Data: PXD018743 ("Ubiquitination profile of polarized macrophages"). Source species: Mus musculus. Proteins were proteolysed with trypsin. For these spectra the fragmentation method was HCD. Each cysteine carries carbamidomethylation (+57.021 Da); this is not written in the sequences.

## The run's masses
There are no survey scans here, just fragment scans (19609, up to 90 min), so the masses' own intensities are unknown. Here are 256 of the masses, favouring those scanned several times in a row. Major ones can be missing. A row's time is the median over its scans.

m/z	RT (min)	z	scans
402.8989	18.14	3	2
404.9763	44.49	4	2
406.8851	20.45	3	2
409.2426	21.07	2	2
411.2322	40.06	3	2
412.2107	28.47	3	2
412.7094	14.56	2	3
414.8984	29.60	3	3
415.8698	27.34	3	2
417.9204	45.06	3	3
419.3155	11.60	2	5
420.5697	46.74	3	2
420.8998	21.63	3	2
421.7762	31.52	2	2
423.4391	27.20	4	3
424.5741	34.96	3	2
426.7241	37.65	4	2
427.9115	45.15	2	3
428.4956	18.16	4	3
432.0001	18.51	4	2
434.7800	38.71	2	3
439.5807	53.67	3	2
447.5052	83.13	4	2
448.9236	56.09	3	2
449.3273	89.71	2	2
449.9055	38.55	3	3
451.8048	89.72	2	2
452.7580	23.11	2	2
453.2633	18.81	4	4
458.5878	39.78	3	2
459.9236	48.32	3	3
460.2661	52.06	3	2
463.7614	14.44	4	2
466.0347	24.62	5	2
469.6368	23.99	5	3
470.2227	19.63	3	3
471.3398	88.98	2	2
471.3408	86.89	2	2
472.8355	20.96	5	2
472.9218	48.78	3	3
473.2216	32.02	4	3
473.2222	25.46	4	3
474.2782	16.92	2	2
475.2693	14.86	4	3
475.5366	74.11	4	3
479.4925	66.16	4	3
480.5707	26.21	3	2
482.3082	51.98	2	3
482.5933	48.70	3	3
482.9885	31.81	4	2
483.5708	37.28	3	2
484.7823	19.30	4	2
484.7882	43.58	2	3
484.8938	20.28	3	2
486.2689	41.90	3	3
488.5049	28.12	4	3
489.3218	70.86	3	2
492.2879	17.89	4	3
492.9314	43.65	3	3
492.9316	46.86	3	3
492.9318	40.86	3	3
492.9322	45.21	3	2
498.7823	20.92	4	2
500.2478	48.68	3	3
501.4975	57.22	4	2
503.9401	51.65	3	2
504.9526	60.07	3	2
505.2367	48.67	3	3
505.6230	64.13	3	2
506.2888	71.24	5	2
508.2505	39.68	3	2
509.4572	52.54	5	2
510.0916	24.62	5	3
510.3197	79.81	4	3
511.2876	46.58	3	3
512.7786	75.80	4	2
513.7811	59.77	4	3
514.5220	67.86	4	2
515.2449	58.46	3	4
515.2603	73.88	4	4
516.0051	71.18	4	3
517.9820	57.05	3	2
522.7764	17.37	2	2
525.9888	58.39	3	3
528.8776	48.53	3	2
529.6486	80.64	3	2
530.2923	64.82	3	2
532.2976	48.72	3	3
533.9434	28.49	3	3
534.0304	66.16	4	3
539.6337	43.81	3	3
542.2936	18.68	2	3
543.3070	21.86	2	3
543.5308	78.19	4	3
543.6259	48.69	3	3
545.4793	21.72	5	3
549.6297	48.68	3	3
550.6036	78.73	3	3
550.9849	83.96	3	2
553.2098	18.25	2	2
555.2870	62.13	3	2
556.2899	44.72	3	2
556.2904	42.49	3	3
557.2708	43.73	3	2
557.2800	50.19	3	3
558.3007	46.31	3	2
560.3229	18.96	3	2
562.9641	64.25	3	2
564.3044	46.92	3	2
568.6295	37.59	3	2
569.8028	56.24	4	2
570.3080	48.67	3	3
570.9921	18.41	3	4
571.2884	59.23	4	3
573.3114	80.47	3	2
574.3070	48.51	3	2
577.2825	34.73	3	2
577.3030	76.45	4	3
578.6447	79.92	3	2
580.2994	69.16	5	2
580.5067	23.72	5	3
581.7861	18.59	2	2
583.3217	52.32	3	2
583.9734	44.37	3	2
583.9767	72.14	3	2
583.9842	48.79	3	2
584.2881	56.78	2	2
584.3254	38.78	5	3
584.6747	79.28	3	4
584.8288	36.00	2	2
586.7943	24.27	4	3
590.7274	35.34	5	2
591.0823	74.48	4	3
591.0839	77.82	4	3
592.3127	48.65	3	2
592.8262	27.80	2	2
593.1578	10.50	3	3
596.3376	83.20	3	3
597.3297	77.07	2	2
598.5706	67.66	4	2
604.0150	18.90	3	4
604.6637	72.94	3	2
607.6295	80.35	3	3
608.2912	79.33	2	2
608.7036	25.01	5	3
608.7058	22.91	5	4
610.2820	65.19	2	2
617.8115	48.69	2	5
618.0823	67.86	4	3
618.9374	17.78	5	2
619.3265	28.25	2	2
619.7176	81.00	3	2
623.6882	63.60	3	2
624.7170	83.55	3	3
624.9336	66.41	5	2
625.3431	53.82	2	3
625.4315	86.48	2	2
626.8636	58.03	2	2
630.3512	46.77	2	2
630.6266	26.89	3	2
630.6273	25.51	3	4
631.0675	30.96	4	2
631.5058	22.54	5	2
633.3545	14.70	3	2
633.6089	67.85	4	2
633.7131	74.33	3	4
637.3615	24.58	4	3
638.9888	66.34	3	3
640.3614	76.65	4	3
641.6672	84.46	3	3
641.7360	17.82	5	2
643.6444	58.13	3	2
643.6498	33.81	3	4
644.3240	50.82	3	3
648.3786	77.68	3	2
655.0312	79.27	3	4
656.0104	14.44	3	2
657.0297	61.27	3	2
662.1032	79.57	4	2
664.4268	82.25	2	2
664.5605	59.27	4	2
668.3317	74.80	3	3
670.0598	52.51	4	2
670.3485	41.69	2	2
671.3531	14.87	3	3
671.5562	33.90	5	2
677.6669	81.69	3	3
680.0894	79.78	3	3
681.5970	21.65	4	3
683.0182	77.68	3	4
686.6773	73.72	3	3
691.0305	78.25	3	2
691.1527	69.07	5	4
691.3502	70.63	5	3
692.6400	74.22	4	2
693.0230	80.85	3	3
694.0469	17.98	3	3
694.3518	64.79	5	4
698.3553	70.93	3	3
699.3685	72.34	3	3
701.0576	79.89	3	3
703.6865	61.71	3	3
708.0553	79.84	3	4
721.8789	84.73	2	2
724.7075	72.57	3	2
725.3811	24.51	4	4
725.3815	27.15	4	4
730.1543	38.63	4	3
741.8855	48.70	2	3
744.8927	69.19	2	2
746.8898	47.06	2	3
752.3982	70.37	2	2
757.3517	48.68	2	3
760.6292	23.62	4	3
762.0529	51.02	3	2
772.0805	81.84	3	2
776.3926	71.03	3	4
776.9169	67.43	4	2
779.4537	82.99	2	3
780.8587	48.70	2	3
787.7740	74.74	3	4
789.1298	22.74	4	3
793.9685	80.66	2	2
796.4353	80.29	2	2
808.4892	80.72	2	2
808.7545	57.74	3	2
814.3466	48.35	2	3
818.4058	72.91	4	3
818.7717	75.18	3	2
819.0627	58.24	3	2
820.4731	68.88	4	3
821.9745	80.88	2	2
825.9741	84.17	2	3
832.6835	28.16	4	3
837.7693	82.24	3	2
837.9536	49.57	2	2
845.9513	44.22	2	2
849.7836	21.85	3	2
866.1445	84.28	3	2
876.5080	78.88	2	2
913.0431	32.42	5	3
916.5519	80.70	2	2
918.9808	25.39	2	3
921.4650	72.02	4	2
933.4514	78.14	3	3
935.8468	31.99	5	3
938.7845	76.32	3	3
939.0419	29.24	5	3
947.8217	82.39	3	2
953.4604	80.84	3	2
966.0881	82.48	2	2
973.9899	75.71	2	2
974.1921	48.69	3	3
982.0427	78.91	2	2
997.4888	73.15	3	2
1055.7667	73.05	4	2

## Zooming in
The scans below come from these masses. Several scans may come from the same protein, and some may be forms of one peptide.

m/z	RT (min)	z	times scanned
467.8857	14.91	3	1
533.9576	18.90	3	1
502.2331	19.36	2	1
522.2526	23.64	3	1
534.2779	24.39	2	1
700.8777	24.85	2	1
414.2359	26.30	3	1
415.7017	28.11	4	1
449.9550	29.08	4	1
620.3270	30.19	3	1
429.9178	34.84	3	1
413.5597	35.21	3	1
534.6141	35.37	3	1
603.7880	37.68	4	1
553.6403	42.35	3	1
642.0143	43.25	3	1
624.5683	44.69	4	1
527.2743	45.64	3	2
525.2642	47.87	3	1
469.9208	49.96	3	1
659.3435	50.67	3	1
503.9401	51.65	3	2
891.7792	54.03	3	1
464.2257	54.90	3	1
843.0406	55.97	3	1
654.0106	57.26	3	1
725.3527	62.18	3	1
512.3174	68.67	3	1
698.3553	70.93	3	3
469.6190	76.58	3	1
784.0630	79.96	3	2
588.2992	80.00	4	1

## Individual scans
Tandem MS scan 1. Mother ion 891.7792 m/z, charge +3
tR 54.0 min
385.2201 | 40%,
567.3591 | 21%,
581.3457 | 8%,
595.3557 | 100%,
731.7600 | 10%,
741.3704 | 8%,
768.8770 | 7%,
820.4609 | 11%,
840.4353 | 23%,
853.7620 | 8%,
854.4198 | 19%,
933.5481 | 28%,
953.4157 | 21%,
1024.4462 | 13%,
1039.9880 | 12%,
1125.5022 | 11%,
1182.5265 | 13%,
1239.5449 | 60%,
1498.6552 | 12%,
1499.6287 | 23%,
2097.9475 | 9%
Possible identities:
* RLDPIPQLK(+114.04)CVGGTAGCEAYTPR	90%
Ions assigned:
b3 385.22
a5 567.36
internal PQLK(+114.04) 581.35
b5 595.36
internal PQLK(+114.04)C 741.37
b7 820.46
internal PQLK(+114.04)CV 840.44
b8 933.55
y8 953.42
y9 1024.45
y18++ 1039.99
y10 1125.50
y11 1182.53
y12 1239.54
y14 1498.66

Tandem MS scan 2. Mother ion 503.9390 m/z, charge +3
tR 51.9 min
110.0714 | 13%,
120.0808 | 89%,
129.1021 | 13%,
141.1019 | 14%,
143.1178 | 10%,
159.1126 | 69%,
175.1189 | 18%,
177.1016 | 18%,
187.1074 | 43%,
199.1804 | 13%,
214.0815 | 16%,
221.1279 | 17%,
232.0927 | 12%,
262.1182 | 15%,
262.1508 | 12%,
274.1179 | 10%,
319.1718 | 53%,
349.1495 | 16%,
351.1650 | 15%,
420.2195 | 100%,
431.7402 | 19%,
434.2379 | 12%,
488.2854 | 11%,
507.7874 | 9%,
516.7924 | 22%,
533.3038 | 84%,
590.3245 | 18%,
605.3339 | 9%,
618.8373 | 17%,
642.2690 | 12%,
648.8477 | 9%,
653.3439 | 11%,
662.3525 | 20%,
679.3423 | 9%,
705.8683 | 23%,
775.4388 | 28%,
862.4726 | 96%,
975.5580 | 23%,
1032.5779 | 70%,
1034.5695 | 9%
Possible identities:
* VSSGFGLSK(+114.04)LTGSR	99%
Ions assigned:
imm(F) 120.08
a2 159.11
y1 175.12
b2 187.11
internal SSG-H2O 214.08
internal SSG 232.09
internal GFG 262.12
y2 262.15
y3 319.17
internal SGFG 349.15
y4 420.22
y7++ 431.74
y8++ 488.29
y9-H2O++ 507.79
y9++ 516.79
y5 533.30
y10++ 590.32
y11++ 618.84
y12-H2O++ 653.34
y12++ 662.35
y13++ 705.87
y6 775.44
y7 862.47
y8 975.56
y9 1032.58

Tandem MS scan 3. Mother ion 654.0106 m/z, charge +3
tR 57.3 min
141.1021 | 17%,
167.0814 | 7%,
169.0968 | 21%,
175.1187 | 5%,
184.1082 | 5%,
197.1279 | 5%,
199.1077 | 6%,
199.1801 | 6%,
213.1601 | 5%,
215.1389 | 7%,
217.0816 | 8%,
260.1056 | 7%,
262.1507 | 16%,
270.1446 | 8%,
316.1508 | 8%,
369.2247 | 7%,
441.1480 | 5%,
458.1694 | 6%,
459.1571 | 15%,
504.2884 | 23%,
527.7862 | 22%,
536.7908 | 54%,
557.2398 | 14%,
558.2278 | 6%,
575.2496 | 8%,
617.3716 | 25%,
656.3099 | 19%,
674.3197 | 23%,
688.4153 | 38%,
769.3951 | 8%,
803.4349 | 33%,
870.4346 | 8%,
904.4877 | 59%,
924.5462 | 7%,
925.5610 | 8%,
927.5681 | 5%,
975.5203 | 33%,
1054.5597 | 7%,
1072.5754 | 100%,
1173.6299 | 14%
Possible identities:
* QMTDVVLTPATDALK(+114.04)SR	99%
Ions assigned:
internal PA-CO 141.10
internal PA 169.10
y1 175.12
internal LT-H2O 197.13
internal TP 199.11
internal VL 213.16
internal LT 215.14
internal TD 217.08
b2 260.11
y2 262.15
internal TPA 270.14
internal TDV 316.15
b4-H2O 458.17
b4-NH3 459.16
y3 504.29
y9-H2O++ 527.79
y9++ 536.79
b5-H2O 557.24
b5-NH3 558.23
b5 575.25
y4 617.37
b6-H2O 656.31
b6 674.32
y5 688.42
b7-H2O 769.40
y6 803.43
b8-H2O 870.43
y7 904.49
y8 975.52
y9-H2O 1054.56
y9 1072.58
y10 1173.63

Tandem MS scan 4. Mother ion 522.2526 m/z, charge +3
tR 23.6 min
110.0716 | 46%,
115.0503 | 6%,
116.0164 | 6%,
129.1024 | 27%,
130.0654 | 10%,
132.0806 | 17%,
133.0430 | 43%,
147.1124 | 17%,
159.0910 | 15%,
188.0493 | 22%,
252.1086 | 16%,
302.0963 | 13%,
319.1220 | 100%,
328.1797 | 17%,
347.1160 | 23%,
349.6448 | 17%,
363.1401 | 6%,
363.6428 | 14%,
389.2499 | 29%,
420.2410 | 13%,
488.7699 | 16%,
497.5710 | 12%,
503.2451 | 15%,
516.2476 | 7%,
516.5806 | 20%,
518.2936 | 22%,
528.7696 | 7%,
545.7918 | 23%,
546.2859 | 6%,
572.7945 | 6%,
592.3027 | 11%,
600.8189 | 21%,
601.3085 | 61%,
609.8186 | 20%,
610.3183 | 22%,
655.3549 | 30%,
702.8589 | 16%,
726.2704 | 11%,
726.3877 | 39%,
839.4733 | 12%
Possible identities:
* CWQNHLAHEK(+114.04)K	90%
* CWQNHLAHEKK(+114.04)	5%
Ions assigned, taking the likeliest candidate:
imm(H) 110.07
y1-H2O 129.10
a1 133.04
y1 147.11
imm(W) 159.09
internal NH 252.11
a2 319.12
y4++ 328.18
b2 347.12
b5++ 363.64
y2 389.25
y6++ 420.24
y7++ 488.77
p-H2O+++ 516.25
p-NH3+++ 516.58
y3 518.29
y8++ 545.79
y9-H2O++ 600.82
y9-NH3++ 601.31
y9++ 609.82
y9++ isotope 610.32
y4 655.35
y10++ 702.86
b5 726.27
y5 726.39
y6 839.47

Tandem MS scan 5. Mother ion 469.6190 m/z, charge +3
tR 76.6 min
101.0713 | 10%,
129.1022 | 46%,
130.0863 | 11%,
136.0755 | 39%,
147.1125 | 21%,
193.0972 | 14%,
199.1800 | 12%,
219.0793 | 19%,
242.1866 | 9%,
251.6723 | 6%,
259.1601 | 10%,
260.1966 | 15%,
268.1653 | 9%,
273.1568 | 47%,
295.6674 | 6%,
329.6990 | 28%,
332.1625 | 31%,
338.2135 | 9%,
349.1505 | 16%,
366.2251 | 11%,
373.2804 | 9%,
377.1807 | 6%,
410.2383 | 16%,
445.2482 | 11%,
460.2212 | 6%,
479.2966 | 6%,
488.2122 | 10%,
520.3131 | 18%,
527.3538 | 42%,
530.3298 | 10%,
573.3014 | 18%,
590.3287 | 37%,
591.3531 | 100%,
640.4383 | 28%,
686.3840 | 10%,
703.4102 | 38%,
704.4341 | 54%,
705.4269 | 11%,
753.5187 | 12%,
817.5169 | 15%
Possible identities:
* IKGYQLLAM(+15.99)LLK	99%
Ions assigned:
imm(Q) 101.07
y1-H2O 129.10
y1-NH3 130.09
imm(Y) 136.08
y1 147.11
internal AM(+15.99) 219.08
b2 242.19
y2 260.20
b5++ 295.67
internal LAM(+15.99) 332.16
internal GYQ 349.15
y3 373.28
b4-NH3 445.25
y4 520.31
y5-CH4SO 527.35
b5-NH3 573.30
b5 590.33
y5 591.35
y6-CH4SO 640.44
b6-NH3 686.38
b6 703.41
y6 704.43
y7-CH4SO 753.52
y7 817.52

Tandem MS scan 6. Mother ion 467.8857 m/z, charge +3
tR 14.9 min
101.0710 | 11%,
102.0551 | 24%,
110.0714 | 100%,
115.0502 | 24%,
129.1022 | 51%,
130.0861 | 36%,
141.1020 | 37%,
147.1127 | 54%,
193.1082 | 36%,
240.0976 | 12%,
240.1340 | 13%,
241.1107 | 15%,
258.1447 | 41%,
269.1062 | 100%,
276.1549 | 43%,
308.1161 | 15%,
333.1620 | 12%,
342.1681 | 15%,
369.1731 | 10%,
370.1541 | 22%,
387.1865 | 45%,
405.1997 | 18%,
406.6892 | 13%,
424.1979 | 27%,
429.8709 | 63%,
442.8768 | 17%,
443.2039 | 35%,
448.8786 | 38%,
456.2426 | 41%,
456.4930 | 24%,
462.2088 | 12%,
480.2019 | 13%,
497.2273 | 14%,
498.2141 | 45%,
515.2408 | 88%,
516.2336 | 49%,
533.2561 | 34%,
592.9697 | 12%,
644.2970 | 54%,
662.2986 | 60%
Possible identities:
* HMTQK(+114.04)EQEEK	99%
Ions assigned:
imm(Q) 101.07
imm(E) 102.06
imm(H) 110.07
y1-H2O 129.10
y1-NH3 130.09
y1 147.11
a2 241.11
y2-H2O 258.14
b2 269.11
y2 276.15
b3 370.15
y3-H2O 387.19
y3 405.20
p-NH3+++ 462.21
b4-H2O 480.20
b4 498.21
y4-H2O 515.24
y4-NH3 516.23
y4 533.26
y5 662.30

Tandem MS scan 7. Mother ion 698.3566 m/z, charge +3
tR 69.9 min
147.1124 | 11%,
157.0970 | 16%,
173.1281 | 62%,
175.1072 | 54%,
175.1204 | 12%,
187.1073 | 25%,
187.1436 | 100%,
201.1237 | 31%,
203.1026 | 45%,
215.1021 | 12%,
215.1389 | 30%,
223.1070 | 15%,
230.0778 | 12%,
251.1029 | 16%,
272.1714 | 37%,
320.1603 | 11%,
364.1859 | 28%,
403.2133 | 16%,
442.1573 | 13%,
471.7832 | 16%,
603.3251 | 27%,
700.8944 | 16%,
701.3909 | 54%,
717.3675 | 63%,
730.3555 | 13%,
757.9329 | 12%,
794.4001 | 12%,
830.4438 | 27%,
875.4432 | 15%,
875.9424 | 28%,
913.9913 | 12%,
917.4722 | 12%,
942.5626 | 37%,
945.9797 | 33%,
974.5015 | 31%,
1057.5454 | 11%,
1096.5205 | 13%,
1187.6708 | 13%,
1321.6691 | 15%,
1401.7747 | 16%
Possible identities:
* TTGYVIHSLM(+15.99)GSINSIMPR	99%
Ions assigned:
a2 175.11
y1 175.12
b2 203.10
y2 272.17
internal GYV 320.16
y3 403.21
y5 603.33
y6 717.37
y7 830.44
y8 917.47
y17++ 945.98
y9 974.50
y10-CH4SO 1057.55
y12 1321.67

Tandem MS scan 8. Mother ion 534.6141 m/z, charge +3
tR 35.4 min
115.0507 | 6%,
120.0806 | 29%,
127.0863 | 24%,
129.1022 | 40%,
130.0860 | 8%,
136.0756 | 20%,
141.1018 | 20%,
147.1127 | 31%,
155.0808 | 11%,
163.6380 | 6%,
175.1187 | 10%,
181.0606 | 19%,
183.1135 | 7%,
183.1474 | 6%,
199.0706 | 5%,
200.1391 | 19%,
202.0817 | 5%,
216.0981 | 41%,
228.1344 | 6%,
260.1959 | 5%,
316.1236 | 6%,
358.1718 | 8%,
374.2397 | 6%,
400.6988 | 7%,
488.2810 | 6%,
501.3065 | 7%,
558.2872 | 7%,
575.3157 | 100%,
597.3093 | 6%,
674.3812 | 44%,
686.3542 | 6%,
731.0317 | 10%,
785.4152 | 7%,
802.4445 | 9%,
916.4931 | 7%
Possible identities:
* SQDK(+114.04)LNQVSNNIK	99%
Ions assigned:
y1-H2O 129.10
y1-NH3 130.09
y1 147.11
b2-NH3 199.07
internal LN-CO 200.14
internal SN 202.08
b2 216.10
internal LN 228.13
y2 260.20
internal SNN 316.12
internal DK(+114.04) 358.17
y3 374.24
b6++ 400.70
y4 488.28
y5-NH3 558.29
y5 575.32
y6 674.38
b5 686.35
y7-NH3 785.42
y7 802.44
y8 916.49

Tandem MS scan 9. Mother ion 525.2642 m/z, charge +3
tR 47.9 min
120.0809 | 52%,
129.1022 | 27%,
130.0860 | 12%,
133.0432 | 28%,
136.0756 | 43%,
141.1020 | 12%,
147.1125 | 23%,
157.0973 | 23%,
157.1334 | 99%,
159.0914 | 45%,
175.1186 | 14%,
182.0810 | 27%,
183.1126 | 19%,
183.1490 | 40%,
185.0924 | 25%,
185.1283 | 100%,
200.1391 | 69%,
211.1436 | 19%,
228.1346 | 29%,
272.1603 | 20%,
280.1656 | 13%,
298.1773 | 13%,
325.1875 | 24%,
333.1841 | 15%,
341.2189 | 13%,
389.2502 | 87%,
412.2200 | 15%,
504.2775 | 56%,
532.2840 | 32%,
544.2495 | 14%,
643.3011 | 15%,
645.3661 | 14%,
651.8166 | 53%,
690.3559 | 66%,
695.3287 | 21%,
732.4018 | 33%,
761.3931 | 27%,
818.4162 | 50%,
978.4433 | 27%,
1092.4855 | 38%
Possible identities:
* LASPLNCGAWDK(+114.04)K	99%
Ions assigned:
y1-H2O 129.10
y1-NH3 130.09
imm(C(cam)) 133.04
y1 147.11
internal SP-CO 157.10
a2 157.13
imm(W) 159.09
internal PL-CO 183.15
internal SP 185.09
b2 185.13
internal LN-CO 200.14
internal PL 211.14
internal LN 228.13
b3 272.16
internal SPL-H2O 280.17
internal SPL 298.18
internal PLN 325.19
y2 389.25
internal SPLN 412.22
y3 504.28
internal WDK(+114.04) 544.25
y10-NH3++ 643.30
y10++ 651.82
y4 690.36
y11++ 695.33
y5 761.39
y6 818.42
y7 978.44
y8 1092.49

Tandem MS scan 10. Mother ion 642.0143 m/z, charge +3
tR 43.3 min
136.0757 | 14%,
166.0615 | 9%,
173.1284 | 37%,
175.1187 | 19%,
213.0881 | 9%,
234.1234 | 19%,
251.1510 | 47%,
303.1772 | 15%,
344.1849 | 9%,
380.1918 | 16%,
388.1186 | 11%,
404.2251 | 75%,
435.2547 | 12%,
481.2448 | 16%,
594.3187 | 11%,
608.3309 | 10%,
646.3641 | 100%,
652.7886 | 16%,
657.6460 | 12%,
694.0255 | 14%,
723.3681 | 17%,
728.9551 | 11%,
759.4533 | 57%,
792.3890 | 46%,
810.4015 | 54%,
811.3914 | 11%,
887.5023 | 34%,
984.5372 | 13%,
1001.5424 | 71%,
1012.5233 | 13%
Possible identities:
* IHETIESINQLK(+114.04)TQR	99%
Ions assigned:
y1 175.12
b2 251.15
y2 303.18
b3 380.19
y3 404.23
y6-H2O++ 435.25
b4 481.24
b5 594.32
y4 646.36
b6 723.37
y5 759.45
b7-H2O 792.39
b7 810.40
y6 887.50
y7-NH3 984.54
y7 1001.54

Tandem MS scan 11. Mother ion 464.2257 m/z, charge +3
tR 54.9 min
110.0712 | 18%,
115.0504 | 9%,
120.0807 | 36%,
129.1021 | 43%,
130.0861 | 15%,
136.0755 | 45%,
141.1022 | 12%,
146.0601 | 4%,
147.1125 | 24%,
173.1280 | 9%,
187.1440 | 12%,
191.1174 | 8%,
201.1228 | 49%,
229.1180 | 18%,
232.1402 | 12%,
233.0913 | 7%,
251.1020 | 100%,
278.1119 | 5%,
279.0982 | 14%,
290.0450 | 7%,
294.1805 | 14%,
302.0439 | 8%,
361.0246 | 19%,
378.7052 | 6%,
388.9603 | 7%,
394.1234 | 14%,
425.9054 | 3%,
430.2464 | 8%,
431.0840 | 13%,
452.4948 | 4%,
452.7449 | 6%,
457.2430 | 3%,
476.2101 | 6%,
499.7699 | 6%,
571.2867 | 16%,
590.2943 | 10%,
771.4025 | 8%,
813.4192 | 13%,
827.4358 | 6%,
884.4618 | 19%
Possible identities:
* DYDLAK(+114.04)NYFK	99%
Ions assigned:
imm(F) 120.08
y1-H2O 129.10
y1-NH3 130.09
imm(Y) 136.08
y1 147.11
internal DL-CO 201.12
internal DL 229.12
a2 251.10
internal NY 278.11
b2 279.10
y2 294.18
b3 394.12
y3 457.24
y4 571.29
y5 813.42
y6 884.46

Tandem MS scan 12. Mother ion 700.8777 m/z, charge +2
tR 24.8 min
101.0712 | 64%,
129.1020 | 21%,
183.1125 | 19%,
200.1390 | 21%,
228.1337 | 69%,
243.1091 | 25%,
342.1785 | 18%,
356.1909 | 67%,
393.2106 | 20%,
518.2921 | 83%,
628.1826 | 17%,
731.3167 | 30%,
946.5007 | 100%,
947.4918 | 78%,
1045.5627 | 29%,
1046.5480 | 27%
Possible identities:
* LNQVSNNIK(+114.04)EK	90%
Ions assigned:
imm(Q) 101.07
y1-H2O 129.10
a2 200.14
b2 228.13
internal NQ 243.11
internal NQV 342.18
b3 356.19
y3 518.29
y7 946.50
y8 1045.56

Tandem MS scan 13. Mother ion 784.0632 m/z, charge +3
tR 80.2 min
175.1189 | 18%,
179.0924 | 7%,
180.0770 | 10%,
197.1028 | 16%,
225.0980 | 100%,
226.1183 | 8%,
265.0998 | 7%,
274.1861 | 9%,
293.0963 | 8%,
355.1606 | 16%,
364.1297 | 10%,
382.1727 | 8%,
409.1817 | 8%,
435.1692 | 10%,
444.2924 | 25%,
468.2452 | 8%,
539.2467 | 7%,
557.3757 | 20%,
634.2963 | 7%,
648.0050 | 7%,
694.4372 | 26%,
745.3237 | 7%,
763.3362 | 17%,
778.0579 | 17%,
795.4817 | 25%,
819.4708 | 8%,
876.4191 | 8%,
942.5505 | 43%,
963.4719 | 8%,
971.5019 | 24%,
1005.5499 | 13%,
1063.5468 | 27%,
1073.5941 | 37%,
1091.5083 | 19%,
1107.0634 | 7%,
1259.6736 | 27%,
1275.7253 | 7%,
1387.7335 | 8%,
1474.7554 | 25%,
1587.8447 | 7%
Possible identities:
* HSPSPQEISQWMFTHIAVVR	99%
Ions assigned:
y1 175.12
a2 197.10
b2 225.10
internal PQ 226.12
y2 274.19
internal PQE 355.16
b7++ 382.17
b4 409.18
y4 444.29
internal PQEI 468.25
internal PSPQE 539.25
y5 557.38
b6 634.30
y6 694.44
b7-H2O 745.32
b7 763.34
p-H2O+++ 778.06
y7 795.48
b8 876.42
y8 942.55
y16++ 971.50
y18++ 1063.55
y9 1073.59
b10 1091.51
y19++ 1107.06
y10 1259.67
y11 1387.73
y12 1474.76
y13 1587.84

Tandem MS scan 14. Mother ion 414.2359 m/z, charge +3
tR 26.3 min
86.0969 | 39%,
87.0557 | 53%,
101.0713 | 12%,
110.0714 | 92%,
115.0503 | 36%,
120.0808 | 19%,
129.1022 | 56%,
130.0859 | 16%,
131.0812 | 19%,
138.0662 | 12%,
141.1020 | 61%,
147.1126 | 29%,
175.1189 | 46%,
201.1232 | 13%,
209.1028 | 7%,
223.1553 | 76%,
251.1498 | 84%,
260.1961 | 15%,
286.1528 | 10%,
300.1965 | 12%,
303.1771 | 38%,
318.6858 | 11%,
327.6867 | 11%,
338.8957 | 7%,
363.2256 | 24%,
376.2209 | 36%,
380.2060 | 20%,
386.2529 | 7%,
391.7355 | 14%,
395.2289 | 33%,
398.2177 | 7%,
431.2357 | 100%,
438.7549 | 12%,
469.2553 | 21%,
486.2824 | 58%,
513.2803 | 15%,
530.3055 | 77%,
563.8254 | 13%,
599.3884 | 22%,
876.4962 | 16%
Possible identities:
* HIFAK(+114.04)VQQR	99%
Ions assigned:
imm(L/I) 86.10
imm(Q) 101.07
imm(H) 110.07
imm(F) 120.08
y1 175.12
a2 223.16
b2 251.15
y2-NH3 286.15
y2 303.18
b3-H2O 380.21
b3 398.22
y3 431.24
b4 469.26
y4-NH3 513.28
y4 530.31

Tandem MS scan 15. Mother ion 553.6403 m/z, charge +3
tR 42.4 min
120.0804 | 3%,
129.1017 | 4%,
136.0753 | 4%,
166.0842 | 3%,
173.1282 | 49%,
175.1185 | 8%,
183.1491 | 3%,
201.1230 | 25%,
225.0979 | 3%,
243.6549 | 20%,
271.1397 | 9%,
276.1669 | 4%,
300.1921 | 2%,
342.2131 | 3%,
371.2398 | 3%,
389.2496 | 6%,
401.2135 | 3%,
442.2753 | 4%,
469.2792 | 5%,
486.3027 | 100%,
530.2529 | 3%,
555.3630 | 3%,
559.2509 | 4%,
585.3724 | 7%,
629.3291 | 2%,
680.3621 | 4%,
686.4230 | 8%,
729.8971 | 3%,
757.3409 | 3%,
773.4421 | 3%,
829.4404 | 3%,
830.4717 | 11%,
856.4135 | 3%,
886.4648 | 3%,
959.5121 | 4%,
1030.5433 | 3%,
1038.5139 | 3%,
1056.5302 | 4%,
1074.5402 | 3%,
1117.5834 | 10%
Possible identities:
* SLVK(+114.04)SAEGSTVPLTR	99%
Ions assigned:
a2 173.13
y1 175.12
b2 201.12
y4++ 243.65
y2 276.17
b3 300.19
internal VK(+114.04) 342.21
y3-H2O 371.24
y3 389.25
internal K(+114.04)SA 401.21
y4-NH3 469.28
y4 486.30
internal K(+114.04)SAE 530.25
y5 585.37
y12++ 680.36
y6 686.42
y13++ 729.90
b7 829.44
y8 830.47
b8 886.46
y9 959.51
y10 1030.54
b10-H2O 1056.53
b10 1074.54
y11 1117.58

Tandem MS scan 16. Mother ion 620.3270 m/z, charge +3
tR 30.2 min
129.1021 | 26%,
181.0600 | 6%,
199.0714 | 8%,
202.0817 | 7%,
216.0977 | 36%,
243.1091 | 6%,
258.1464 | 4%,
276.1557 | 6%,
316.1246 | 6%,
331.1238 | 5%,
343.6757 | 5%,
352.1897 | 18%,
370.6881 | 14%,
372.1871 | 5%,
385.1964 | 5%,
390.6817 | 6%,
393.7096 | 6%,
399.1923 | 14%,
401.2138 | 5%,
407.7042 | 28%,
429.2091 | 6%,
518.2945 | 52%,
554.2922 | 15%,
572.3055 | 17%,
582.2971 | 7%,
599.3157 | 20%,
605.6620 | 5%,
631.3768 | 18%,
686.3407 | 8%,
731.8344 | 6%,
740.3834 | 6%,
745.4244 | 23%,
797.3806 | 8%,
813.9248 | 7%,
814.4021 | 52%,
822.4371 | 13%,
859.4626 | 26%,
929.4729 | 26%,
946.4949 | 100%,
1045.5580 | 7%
Against scan 8, the neutral mass is about 257.14 Da heavier. Recurring here: scan 8's b2. Moved by the same mass: scan 8's y3 to 631.38 (y4 here), y4 to 745.42 (y5 here).
Possible identities:
* SQDKLNQVSNNIK(+114.04)EK	99%
Ions assigned:
y1-H2O 129.10
b2-NH3 199.07
internal SN 202.08
b2 216.10
internal NQ 243.11
y2-H2O 258.15
y2 276.16
internal SNN 316.12
b3 331.12
b6++ 343.68
internal K(+114.04)E 372.19
b7-NH3++ 399.19
b7++ 407.70
internal NQVS 429.21
y3 518.29
b5-H2O 554.29
b5 572.31
internal NIK(+114.04)E 599.32
y4 631.38
b6 686.34
y5 745.42
b7-NH3 797.38
y13-NH3++ 813.92
b7 814.40
y13++ 822.44
y6 859.46
y7-NH3 929.47
y7 946.49
y8 1045.56

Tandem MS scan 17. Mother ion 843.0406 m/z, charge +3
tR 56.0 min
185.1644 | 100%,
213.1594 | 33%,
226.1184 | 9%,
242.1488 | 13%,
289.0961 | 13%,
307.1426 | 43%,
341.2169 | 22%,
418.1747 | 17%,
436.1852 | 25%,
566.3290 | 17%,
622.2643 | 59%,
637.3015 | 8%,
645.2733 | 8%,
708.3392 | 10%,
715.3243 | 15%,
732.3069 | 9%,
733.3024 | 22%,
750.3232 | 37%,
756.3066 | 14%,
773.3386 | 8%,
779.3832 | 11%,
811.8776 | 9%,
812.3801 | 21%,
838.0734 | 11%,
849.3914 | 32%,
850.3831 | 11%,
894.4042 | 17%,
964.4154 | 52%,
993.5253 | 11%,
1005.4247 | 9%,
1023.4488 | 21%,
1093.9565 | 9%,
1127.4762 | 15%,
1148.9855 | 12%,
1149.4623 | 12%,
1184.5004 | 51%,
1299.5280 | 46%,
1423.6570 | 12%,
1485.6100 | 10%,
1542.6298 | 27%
Possible identities:
* VIQCQNK(+114.04)GWDGYDVQWECK	99%
Ions assigned:
a2 185.16
b2 213.16
internal IQ 242.15
internal QC 289.10
y2 307.14
b3 341.22
y3-H2O 418.17
y3 436.19
y4 622.26
internal CQNK(+114.04) 645.27
y5-H2O 732.31
y5-NH3 733.30
y5 750.32
y6 849.39
y7 964.42
y15-NH3++ 1005.42
y16++ 1093.96
y8 1127.48
y17-H2O++ 1148.99
y17-NH3++ 1149.46
y9 1184.50
y10 1299.53
y11 1485.61
y12 1542.63

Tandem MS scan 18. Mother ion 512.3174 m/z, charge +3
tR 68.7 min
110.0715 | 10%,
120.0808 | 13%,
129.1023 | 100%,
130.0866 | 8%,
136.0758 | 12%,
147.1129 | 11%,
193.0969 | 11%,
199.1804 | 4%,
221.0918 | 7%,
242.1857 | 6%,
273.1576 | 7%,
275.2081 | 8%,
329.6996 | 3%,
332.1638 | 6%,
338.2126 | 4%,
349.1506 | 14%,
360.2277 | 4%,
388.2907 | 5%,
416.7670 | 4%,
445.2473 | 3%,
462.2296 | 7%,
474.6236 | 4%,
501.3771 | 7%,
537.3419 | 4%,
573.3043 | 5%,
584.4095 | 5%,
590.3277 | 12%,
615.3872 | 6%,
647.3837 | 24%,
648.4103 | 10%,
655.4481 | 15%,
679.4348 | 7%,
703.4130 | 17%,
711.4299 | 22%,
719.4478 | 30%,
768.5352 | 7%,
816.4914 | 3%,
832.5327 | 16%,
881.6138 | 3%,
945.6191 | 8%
Against scan 5, this peptide measures about 128.10 Da heavier. The peaks in common include scan 5's b2, b5, b6 and y1. Shifted by that mass: scan 5's y2 to 388.29 (y3 here), y3 to 501.38 (y4 here), y4 to 648.41 (y5 here), y5 to 719.45 (y6 here), y6 to 832.53 (y7 here).
Possible identities:
* IKGYQLLAM(+15.99)LLKK	99%
Ions assigned:
y1-H2O 129.10
y1-NH3 130.09
imm(Y) 136.08
y1 147.11
internal GY-CO 193.10
internal GY 221.09
b2 242.19
y2 275.21
internal LAM(+15.99) 332.16
internal GYQ 349.15
y6++ 360.23
y3 388.29
y7++ 416.77
b4-NH3 445.25
y12+++ 474.62
y4 501.38
y9++ 537.34
b5-NH3 573.30
y5-CH4SO 584.41
b5 590.33
y11-CH4SO++ 615.39
y11++ 647.38
y5 648.41
y6-CH4SO 655.45
y12-CH4SO++ 679.43
b6 703.41
y12++ 711.43
y6 719.45
y7-CH4SO 768.54
b7 816.49
y7 832.53
y8-CH4SO 881.61
y8 945.62

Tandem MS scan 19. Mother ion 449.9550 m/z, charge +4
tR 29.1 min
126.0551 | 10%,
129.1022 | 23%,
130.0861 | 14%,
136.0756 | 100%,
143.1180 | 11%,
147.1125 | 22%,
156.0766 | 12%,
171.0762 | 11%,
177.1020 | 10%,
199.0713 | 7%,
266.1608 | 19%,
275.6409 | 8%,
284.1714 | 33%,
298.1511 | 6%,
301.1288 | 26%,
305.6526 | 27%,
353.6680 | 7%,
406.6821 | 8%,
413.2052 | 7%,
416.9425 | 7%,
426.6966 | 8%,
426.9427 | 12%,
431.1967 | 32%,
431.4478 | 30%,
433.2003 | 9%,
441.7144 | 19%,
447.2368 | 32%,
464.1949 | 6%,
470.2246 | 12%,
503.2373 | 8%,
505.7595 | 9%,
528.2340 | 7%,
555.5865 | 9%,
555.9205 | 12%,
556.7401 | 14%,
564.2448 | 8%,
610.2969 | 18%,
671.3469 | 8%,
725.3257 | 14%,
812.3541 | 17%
Possible identities:
* ESGK(+114.04)HQGFSDYYHK	90%
Ions assigned:
y1-H2O 129.10
y1-NH3 130.09
imm(Y) 136.08
y1 147.11
b2-H2O 199.07
y2-H2O 266.16
y2 284.17
internal YH 301.13
y4++ 305.65
y6++ 406.68
y3 447.24
internal YYH 464.19
b9-NH3++ 528.23
y9-NH3++ 564.24
y4 610.30
y5 725.33
y6 812.35

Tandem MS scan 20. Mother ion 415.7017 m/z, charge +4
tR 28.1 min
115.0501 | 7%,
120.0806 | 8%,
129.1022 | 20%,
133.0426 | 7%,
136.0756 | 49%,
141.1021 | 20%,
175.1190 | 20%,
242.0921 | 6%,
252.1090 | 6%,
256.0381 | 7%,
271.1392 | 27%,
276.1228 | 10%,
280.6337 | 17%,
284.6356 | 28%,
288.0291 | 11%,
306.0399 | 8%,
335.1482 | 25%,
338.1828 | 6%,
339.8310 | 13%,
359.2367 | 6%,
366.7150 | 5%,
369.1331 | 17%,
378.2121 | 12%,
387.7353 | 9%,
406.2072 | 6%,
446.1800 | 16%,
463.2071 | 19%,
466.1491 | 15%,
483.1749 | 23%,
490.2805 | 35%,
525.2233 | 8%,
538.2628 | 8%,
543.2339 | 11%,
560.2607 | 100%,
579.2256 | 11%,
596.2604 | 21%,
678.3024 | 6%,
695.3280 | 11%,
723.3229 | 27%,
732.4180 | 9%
Possible identities:
* CAHNIVK(+114.04)YPQCR	99%
Ions assigned:
a1 133.04
imm(Y) 136.08
y1 175.12
b4++ 242.09
internal HN 252.11
y4++ 280.63
y2 335.15
b3 369.13
internal K(+114.04)Y-CO 378.21
internal K(+114.04)Y 406.21
y3-NH3 446.18
y3 463.21
b4-NH3 466.15
b4 483.17
y4-NH3 543.23
y4 560.26
b5 596.26
b6-NH3 678.30
b6 695.33
y5 723.32

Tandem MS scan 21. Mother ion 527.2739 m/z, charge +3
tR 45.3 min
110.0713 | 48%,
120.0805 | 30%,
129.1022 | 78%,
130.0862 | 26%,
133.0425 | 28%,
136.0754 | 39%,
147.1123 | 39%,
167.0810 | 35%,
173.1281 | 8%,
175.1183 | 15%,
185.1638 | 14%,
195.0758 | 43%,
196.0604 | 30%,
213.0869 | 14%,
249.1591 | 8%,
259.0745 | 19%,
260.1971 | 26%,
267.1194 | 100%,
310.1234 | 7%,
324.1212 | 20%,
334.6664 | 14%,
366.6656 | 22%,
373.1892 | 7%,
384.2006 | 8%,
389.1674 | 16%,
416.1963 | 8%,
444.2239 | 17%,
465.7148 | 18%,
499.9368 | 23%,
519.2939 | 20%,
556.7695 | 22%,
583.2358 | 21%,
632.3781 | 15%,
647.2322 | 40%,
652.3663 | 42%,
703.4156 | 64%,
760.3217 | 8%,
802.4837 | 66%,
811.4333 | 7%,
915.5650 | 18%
Possible identities:
* EM(+15.99)GGHHIVALCVLK	99%
Ions assigned:
imm(H) 110.07
y1-H2O 129.10
y1-NH3 130.09
imm(C(cam)) 133.04
y1 147.11
b2-CH4SO 213.09
b2-H2O 259.07
y2 260.20
b6-H2O++ 324.12
internal LCV 373.19
internal GGHH 389.17
internal VALC 444.22
b9-H2O++ 465.71
y4 519.29
y5 632.38
b6-H2O 647.23
y12++ 652.37
y6 703.42
b7-H2O 760.32
y7 802.48
y8 915.57

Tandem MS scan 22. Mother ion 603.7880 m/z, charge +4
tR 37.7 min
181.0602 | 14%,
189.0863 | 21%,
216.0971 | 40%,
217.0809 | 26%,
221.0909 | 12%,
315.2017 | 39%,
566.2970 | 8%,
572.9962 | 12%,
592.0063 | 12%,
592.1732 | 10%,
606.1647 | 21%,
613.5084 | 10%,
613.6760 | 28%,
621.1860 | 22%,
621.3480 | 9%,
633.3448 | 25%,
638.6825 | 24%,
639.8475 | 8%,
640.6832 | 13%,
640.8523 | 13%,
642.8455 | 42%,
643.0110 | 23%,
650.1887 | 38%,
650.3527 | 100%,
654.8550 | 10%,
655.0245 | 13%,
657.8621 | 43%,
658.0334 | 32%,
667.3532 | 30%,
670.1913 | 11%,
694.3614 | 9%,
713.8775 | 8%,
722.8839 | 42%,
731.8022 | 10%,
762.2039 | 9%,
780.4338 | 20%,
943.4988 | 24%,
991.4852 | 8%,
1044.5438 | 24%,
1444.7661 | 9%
Possible identities:
* SQSEYCNVGTK(+114.04)TYLTNHPAK	90%
Ions assigned:
b2 216.10
y3 315.20
y5 566.30
y6 667.35
y11++ 694.36
y12-H2O++ 713.88
y12++ 722.88
y7 780.43
y8 943.50
y9 1044.54
y12 1444.77

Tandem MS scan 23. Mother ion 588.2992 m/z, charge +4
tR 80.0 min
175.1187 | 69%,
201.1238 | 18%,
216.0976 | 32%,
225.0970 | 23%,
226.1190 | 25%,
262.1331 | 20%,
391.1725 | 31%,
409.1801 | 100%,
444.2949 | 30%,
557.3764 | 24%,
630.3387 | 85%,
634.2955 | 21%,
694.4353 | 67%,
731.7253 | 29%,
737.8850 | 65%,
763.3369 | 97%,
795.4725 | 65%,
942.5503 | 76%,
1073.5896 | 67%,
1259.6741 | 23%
Same neutral mass as scan 13, in a different charge state and at about the same time. Recurring here: that scan's b7, y1, y4, y5, y6, y8, y9 and y10.
Possible identities:
* HSPSPQEISQWMFTHIAVVR	99%
Ions assigned:
y1 175.12
internal IS 201.12
internal SQ 216.10
b2 225.10
internal PQ 226.12
b4-H2O 391.17
b4 409.18
y4 444.29
y5 557.38
y10++ 630.34
b6 634.30
y6 694.44
y12++ 737.89
b7 763.34
y8 942.55
y9 1073.59
y10 1259.67

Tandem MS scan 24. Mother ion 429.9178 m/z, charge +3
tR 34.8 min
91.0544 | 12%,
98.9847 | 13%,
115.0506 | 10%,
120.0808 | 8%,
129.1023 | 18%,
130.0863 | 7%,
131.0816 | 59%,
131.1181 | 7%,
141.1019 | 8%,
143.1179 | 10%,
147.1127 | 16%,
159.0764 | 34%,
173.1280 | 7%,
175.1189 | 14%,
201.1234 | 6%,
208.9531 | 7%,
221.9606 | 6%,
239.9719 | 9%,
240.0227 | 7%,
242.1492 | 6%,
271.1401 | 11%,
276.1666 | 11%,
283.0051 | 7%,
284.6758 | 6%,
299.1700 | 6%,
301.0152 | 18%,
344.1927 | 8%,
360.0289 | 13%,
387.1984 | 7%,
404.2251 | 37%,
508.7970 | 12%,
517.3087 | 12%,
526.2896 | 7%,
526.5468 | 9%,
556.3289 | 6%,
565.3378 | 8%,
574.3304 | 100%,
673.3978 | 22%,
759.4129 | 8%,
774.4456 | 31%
Possible identities:
* SAIK(+114.04)TVGLQTR	99%
Ions assigned:
a2 131.08
b2 159.08
internal TV-CO 173.13
y1 175.12
internal TV 201.12
internal LQ 242.15
y2 276.17
b5-H2O++ 299.17
internal K(+114.04)T 344.19
y3-NH3 387.20
y3 404.23
y8++ 508.80
y4 517.31
y9++ 565.34
y5 574.33
y6 673.40
y7 774.45

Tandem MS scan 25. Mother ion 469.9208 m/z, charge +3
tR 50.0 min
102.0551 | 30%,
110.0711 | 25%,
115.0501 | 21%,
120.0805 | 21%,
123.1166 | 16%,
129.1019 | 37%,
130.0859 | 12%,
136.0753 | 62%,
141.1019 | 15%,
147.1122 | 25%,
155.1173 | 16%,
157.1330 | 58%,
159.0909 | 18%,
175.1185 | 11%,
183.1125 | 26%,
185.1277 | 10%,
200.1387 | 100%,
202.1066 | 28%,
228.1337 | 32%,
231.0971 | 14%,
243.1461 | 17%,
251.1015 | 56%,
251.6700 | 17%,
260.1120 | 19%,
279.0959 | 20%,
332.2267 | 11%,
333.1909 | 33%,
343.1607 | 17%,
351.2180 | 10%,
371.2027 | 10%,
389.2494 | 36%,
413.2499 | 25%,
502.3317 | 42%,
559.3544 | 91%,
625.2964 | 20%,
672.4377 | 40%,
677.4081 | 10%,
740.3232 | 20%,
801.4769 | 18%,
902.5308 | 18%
Possible identities:
* NLDYTELGLK(+114.04)K	99%
Ions assigned:
imm(E) 102.06
y1-H2O 129.10
y1-NH3 130.09
imm(Y) 136.08
y1 147.11
a2 200.14
b2 228.13
internal TE 231.10
internal DY-CO 251.10
y3++ 251.67
internal DY 279.10
b3 343.16
y2 389.25
internal GLK(+114.04) 413.25
y3 502.33
y4 559.35
y5 672.44
y6 801.48
y7 902.53

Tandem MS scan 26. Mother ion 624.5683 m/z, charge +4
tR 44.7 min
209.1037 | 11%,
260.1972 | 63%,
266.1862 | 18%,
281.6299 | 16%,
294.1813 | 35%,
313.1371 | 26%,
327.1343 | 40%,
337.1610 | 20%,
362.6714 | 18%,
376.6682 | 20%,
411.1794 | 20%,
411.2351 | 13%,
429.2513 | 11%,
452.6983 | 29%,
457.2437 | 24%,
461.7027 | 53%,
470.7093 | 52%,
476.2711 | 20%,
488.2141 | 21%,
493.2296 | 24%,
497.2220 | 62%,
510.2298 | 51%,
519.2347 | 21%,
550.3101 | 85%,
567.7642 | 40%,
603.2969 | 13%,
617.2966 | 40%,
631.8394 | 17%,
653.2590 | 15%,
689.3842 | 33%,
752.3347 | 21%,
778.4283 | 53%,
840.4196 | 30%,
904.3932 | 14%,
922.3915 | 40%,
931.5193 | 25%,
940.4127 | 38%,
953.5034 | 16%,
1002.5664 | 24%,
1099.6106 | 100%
Possible identities:
* HAFHCVSTPPVYPAK(+114.04)NVTDLK	99%
Ions assigned:
b2 209.10
y2 260.20
internal PPV 294.18
b5++ 327.13
b6++ 376.67
b7-H2O++ 411.18
internal PAK(+114.04) 411.24
internal PPVY 457.24
b8-H2O++ 461.70
b8++ 470.71
y4 476.27
b4 493.23
b9-H2O++ 510.23
b9++ 519.23
y9++ 550.31
b10++ 567.76
b11++ 617.30
y10++ 631.84
b5 653.26
y6 689.38
b6 752.33
y13++ 778.43
b8-H2O 922.39
y7 931.52
b8 940.41
y8 1002.57
y9 1099.61

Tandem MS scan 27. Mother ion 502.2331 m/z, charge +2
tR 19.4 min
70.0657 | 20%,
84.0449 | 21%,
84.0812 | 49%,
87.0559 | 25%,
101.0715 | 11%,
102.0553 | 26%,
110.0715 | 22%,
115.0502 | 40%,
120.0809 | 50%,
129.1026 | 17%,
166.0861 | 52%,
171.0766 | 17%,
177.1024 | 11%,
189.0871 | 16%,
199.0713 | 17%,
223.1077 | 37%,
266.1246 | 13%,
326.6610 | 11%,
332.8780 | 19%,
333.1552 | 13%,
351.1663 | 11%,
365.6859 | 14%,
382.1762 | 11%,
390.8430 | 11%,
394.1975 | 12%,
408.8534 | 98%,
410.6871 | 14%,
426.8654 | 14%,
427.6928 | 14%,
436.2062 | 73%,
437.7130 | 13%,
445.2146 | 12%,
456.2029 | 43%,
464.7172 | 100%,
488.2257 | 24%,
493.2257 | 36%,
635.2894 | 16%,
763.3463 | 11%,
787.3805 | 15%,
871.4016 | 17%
Possible identities:
* ESGK(+114.04)HQGF	99%
Ions assigned:
imm(E-H2O) 84.04
imm(Q) 101.07
a1 102.06
imm(H) 110.07
imm(F) 120.08
y1 166.09
a2 189.09
b2-H2O 199.07
y2 223.11
y3-H2O 333.16
y3 351.17
y5++ 365.69
b6-H2O++ 382.18
y6++ 394.20
b7-H2O++ 410.69
y7++ 437.71
y4 488.23
p-H2O++ 493.23
b5-H2O 635.29
b6-H2O 763.35
y6 787.38

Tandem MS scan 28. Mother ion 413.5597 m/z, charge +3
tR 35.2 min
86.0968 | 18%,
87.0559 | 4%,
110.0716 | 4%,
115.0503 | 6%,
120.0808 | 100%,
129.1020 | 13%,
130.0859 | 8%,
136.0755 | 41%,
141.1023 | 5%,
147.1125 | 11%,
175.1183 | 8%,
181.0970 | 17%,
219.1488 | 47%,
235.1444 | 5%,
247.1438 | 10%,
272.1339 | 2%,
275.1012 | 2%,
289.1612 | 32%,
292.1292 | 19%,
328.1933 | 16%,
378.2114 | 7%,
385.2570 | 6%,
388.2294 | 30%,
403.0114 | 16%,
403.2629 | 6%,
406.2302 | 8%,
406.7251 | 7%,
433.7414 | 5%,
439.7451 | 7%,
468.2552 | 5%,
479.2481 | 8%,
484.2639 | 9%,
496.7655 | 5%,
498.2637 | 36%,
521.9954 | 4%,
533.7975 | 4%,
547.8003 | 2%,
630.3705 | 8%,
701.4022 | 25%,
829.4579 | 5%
Possible identities:
* FVYQAK(+114.04)VGGR	99%
Ions assigned:
internal GG-CO 87.06
internal GG 115.05
imm(F) 120.08
imm(Y) 136.08
y1 175.12
a2 219.15
b2 247.14
y3-NH3 272.13
y3 289.16
internal YQ 292.13
y4 388.23
y7-NH3++ 406.73
y8++ 496.77
y5 630.37
y6 701.40
y7 829.46

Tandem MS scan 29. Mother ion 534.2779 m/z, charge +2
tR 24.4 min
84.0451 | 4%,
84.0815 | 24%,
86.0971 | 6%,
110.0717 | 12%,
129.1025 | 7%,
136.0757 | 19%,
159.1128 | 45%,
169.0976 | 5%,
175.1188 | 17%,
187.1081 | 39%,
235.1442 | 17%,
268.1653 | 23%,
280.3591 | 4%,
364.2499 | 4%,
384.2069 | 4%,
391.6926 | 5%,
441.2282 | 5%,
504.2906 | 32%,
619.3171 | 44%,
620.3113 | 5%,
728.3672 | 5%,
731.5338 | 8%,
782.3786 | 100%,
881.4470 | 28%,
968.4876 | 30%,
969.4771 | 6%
Possible identities:
* VSVYDSK(+114.04)R	99%
Ions assigned:
imm(Y) 136.08
a2 159.11
b2-H2O 169.10
y1 175.12
b2 187.11
b3-H2O 268.17
y5++ 391.69
y6++ 441.23
y3 504.29
y4 619.32
y5 782.38
y6 881.45
y7 968.49

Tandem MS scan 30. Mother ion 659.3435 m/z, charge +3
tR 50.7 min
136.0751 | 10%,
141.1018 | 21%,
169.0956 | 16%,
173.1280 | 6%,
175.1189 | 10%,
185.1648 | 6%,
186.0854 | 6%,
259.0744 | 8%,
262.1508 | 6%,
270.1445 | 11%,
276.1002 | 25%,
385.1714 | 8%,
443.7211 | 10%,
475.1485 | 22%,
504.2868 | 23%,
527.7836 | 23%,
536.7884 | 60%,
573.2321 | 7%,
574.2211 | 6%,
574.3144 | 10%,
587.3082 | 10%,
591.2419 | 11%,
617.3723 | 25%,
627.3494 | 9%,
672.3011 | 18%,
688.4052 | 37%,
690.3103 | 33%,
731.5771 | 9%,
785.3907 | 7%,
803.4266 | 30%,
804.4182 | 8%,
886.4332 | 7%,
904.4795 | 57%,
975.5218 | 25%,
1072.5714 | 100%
Compared with scan 3, the neutral mass is about 16.00 Da heavier. Shared peaks include scan 3's y3, y4, y5, y6, y7, y8, y9 and y9++. Shifted by that mass: that scan's b2 to 276.10, b5 to 591.24, b6 to 690.31.
Possible identities:
* QM(+15.99)TDVVLTPATDALK(+114.04)SR	99%
Ions assigned:
internal PA-CO 141.10
internal PA 169.10
y1 175.12
b2-NH3 259.07
y2 262.15
internal TPA 270.14
b2 276.10
internal PATD 385.17
b4-NH3 475.15
y3 504.29
y9-H2O++ 527.78
y9++ 536.79
b5-H2O 573.23
b5-NH3 574.22
y10++ 587.31
b5 591.24
y4 617.37
b6-H2O 672.30
y5 688.41
b6 690.31
b7-H2O 785.39
y6 803.43
b8-H2O 886.43
y7 904.48
y8 975.52
y9 1072.57

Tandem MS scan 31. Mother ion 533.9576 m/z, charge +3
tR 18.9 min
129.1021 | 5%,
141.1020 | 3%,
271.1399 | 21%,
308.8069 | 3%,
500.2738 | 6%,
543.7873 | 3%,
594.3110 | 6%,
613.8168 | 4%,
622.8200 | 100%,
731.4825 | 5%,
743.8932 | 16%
Possible identities:
* LK(+114.04)GTSPSSATRPQR	90%
Ions assigned:
y9++ 500.27
y10++ 543.79
y11++ 594.31
y12-H2O++ 613.82
y12++ 622.82
y13++ 743.89

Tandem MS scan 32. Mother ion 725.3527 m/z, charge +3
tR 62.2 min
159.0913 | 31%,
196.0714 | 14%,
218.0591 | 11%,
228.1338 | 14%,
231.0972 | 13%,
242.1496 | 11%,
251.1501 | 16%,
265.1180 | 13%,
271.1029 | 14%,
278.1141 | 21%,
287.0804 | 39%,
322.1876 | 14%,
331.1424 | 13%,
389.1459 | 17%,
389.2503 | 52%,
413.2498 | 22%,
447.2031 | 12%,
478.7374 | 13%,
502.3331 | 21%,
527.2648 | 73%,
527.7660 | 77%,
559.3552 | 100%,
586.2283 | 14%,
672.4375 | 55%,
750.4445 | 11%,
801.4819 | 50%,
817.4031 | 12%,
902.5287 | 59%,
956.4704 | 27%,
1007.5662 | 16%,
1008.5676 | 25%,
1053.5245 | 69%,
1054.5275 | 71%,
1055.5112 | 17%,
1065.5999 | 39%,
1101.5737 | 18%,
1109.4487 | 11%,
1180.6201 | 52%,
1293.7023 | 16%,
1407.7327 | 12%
Compared with scan 25, the neutral mass is about 766.30 Da heavier. The peaks in common include that scan's y2, y3, y4, y5, y6 and y7. Shifted by that mass: scan 25's b3 to 1109.45 (b10 here).
Possible identities:
* GSCGLEYNLDYTELGLK(+114.04)K	98%
Ions assigned:
internal CG 218.06
internal NL 228.13
internal TE 231.10
internal YT 265.12
internal YN 278.11
b3-H2O 287.08
internal CGL 331.14
y2 389.25
internal GLK(+114.04) 413.25
y3 502.33
y4 559.36
b6-H2O 586.23
y5 672.44
y6 801.48
y7 902.53
y8 1065.60
b10 1109.45
y9 1180.62
y10 1293.70
y11 1407.73

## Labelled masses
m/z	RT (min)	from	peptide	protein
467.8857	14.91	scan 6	HMTQK(+114.04)EQEEK	Wdfy3
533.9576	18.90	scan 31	LK(+114.04)GTSPSSATRPQR	Nup93
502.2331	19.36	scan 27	ESGK(+114.04)HQGF	Saraf
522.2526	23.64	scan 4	CWQNHLAHEK(+114.04)K (site uncertain)	Wdfy3
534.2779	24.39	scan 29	VSVYDSK(+114.04)R	Adar
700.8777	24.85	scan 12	LNQVSNNIK(+114.04)EK	Hsd17b12
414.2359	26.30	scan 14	HIFAK(+114.04)VQQR	Smarcd2
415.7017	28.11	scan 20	CAHNIVK(+114.04)YPQCR	Wdfy3
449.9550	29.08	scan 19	ESGK(+114.04)HQGFSDYYHK	Saraf
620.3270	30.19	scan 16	SQDKLNQVSNNIK(+114.04)EK	Hsd17b12
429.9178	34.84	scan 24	SAIK(+114.04)TVGLQTR	Hsd17b12
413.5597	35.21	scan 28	FVYQAK(+114.04)VGGR	Adar
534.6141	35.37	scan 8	SQDK(+114.04)LNQVSNNIK	Hsd17b12
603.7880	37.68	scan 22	SQSEYCNVGTK(+114.04)TYLTNHPAK	Wdfy3
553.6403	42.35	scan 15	SLVK(+114.04)SAEGSTVPLTR	Wdfy3
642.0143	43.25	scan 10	IHETIESINQLK(+114.04)TQR	Smarcd2
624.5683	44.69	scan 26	HAFHCVSTPPVYPAK(+114.04)NVTDLK	Wdfy3
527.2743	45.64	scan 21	EM(+15.99)GGHHIVALCVLK	Hprt1
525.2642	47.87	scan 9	LASPLNCGAWDK(+114.04)K	Wdfy3
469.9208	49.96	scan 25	NLDYTELGLK(+114.04)K	Saraf
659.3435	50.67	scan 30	QM(+15.99)TDVVLTPATDALK(+114.04)SR	Nup93
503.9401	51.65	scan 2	VSSGFGLSK(+114.04)LTGSR	Wdfy3
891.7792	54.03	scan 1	RLDPIPQLK(+114.04)CVGGTAGCEAYTPR	Saraf
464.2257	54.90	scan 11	DYDLAK(+114.04)NYFK	Adar
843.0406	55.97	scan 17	VIQCQNK(+114.04)GWDGYDVQWECK	Saraf
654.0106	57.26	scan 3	QMTDVVLTPATDALK(+114.04)SR	Nup93
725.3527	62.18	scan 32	GSCGLEYNLDYTELGLK(+114.04)K	Saraf
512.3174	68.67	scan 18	IKGYQLLAM(+15.99)LLKK	Wdfy3
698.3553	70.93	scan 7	TTGYVIHSLM(+15.99)GSINSIMPR	Hsd17b12
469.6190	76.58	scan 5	IKGYQLLAM(+15.99)LLK	Wdfy3
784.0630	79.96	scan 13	HSPSPQEISQWMFTHIAVVR	Wdfy3
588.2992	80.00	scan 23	HSPSPQEISQWMFTHIAVVR	Wdfy3

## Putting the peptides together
- Scans 1, 17, 19, 25, 27 and 32: 6 peptides of Store-operated calcium entry-associated regulatory factor (Saraf, Q8R3Q0). These scans cover residues 58-99, 129-146 and 149-162 of its 334 residues.
- Scans 2, 4, 5, 6, 9, 13, 15, 18, 20, 22, 23 and 26: 11 peptides of WD repeat and FYVE domain-containing protein 3 (Wdfy3, Q6VNB8). These scans cover residues 41-50, 575-586, 811-831, 946-958, 1007-1021, 1451-1463, 1940-1959, 2246-2256, 2275-2288 and 2299-2318 of its 3508 residues.
- Scans 3, 30 and 31: 2 peptides of Nuclear pore complex protein Nup93 (Nup93, Q8BJ71). These scans cover residues 229-245 and 763-776 of its 819 residues.
- Scans 7, 8, 12, 16 and 24: 5 peptides of Very-long-chain 3-oxoacyl-CoA reductase (Hsd17b12, O70503). These scans cover residues 83-97 and 258-287 of its 312 residues.
- Scans 10 and 14: 2 peptides of SWI/SNF-related matrix-associated actin-dependent regulator of chromatin subfamily D member 2 (Smarcd2, Q99JR8). These scans cover residues 440-454 and 510-518 of its 531 residues.
- Scans 11, 28 and 29: 3 peptides of Double-stranded RNA-specific adenosine deaminase (Adar, Q99MU3). These scans cover residues 707-716, 1058-1065 and 1140-1149 of its 1178 residues.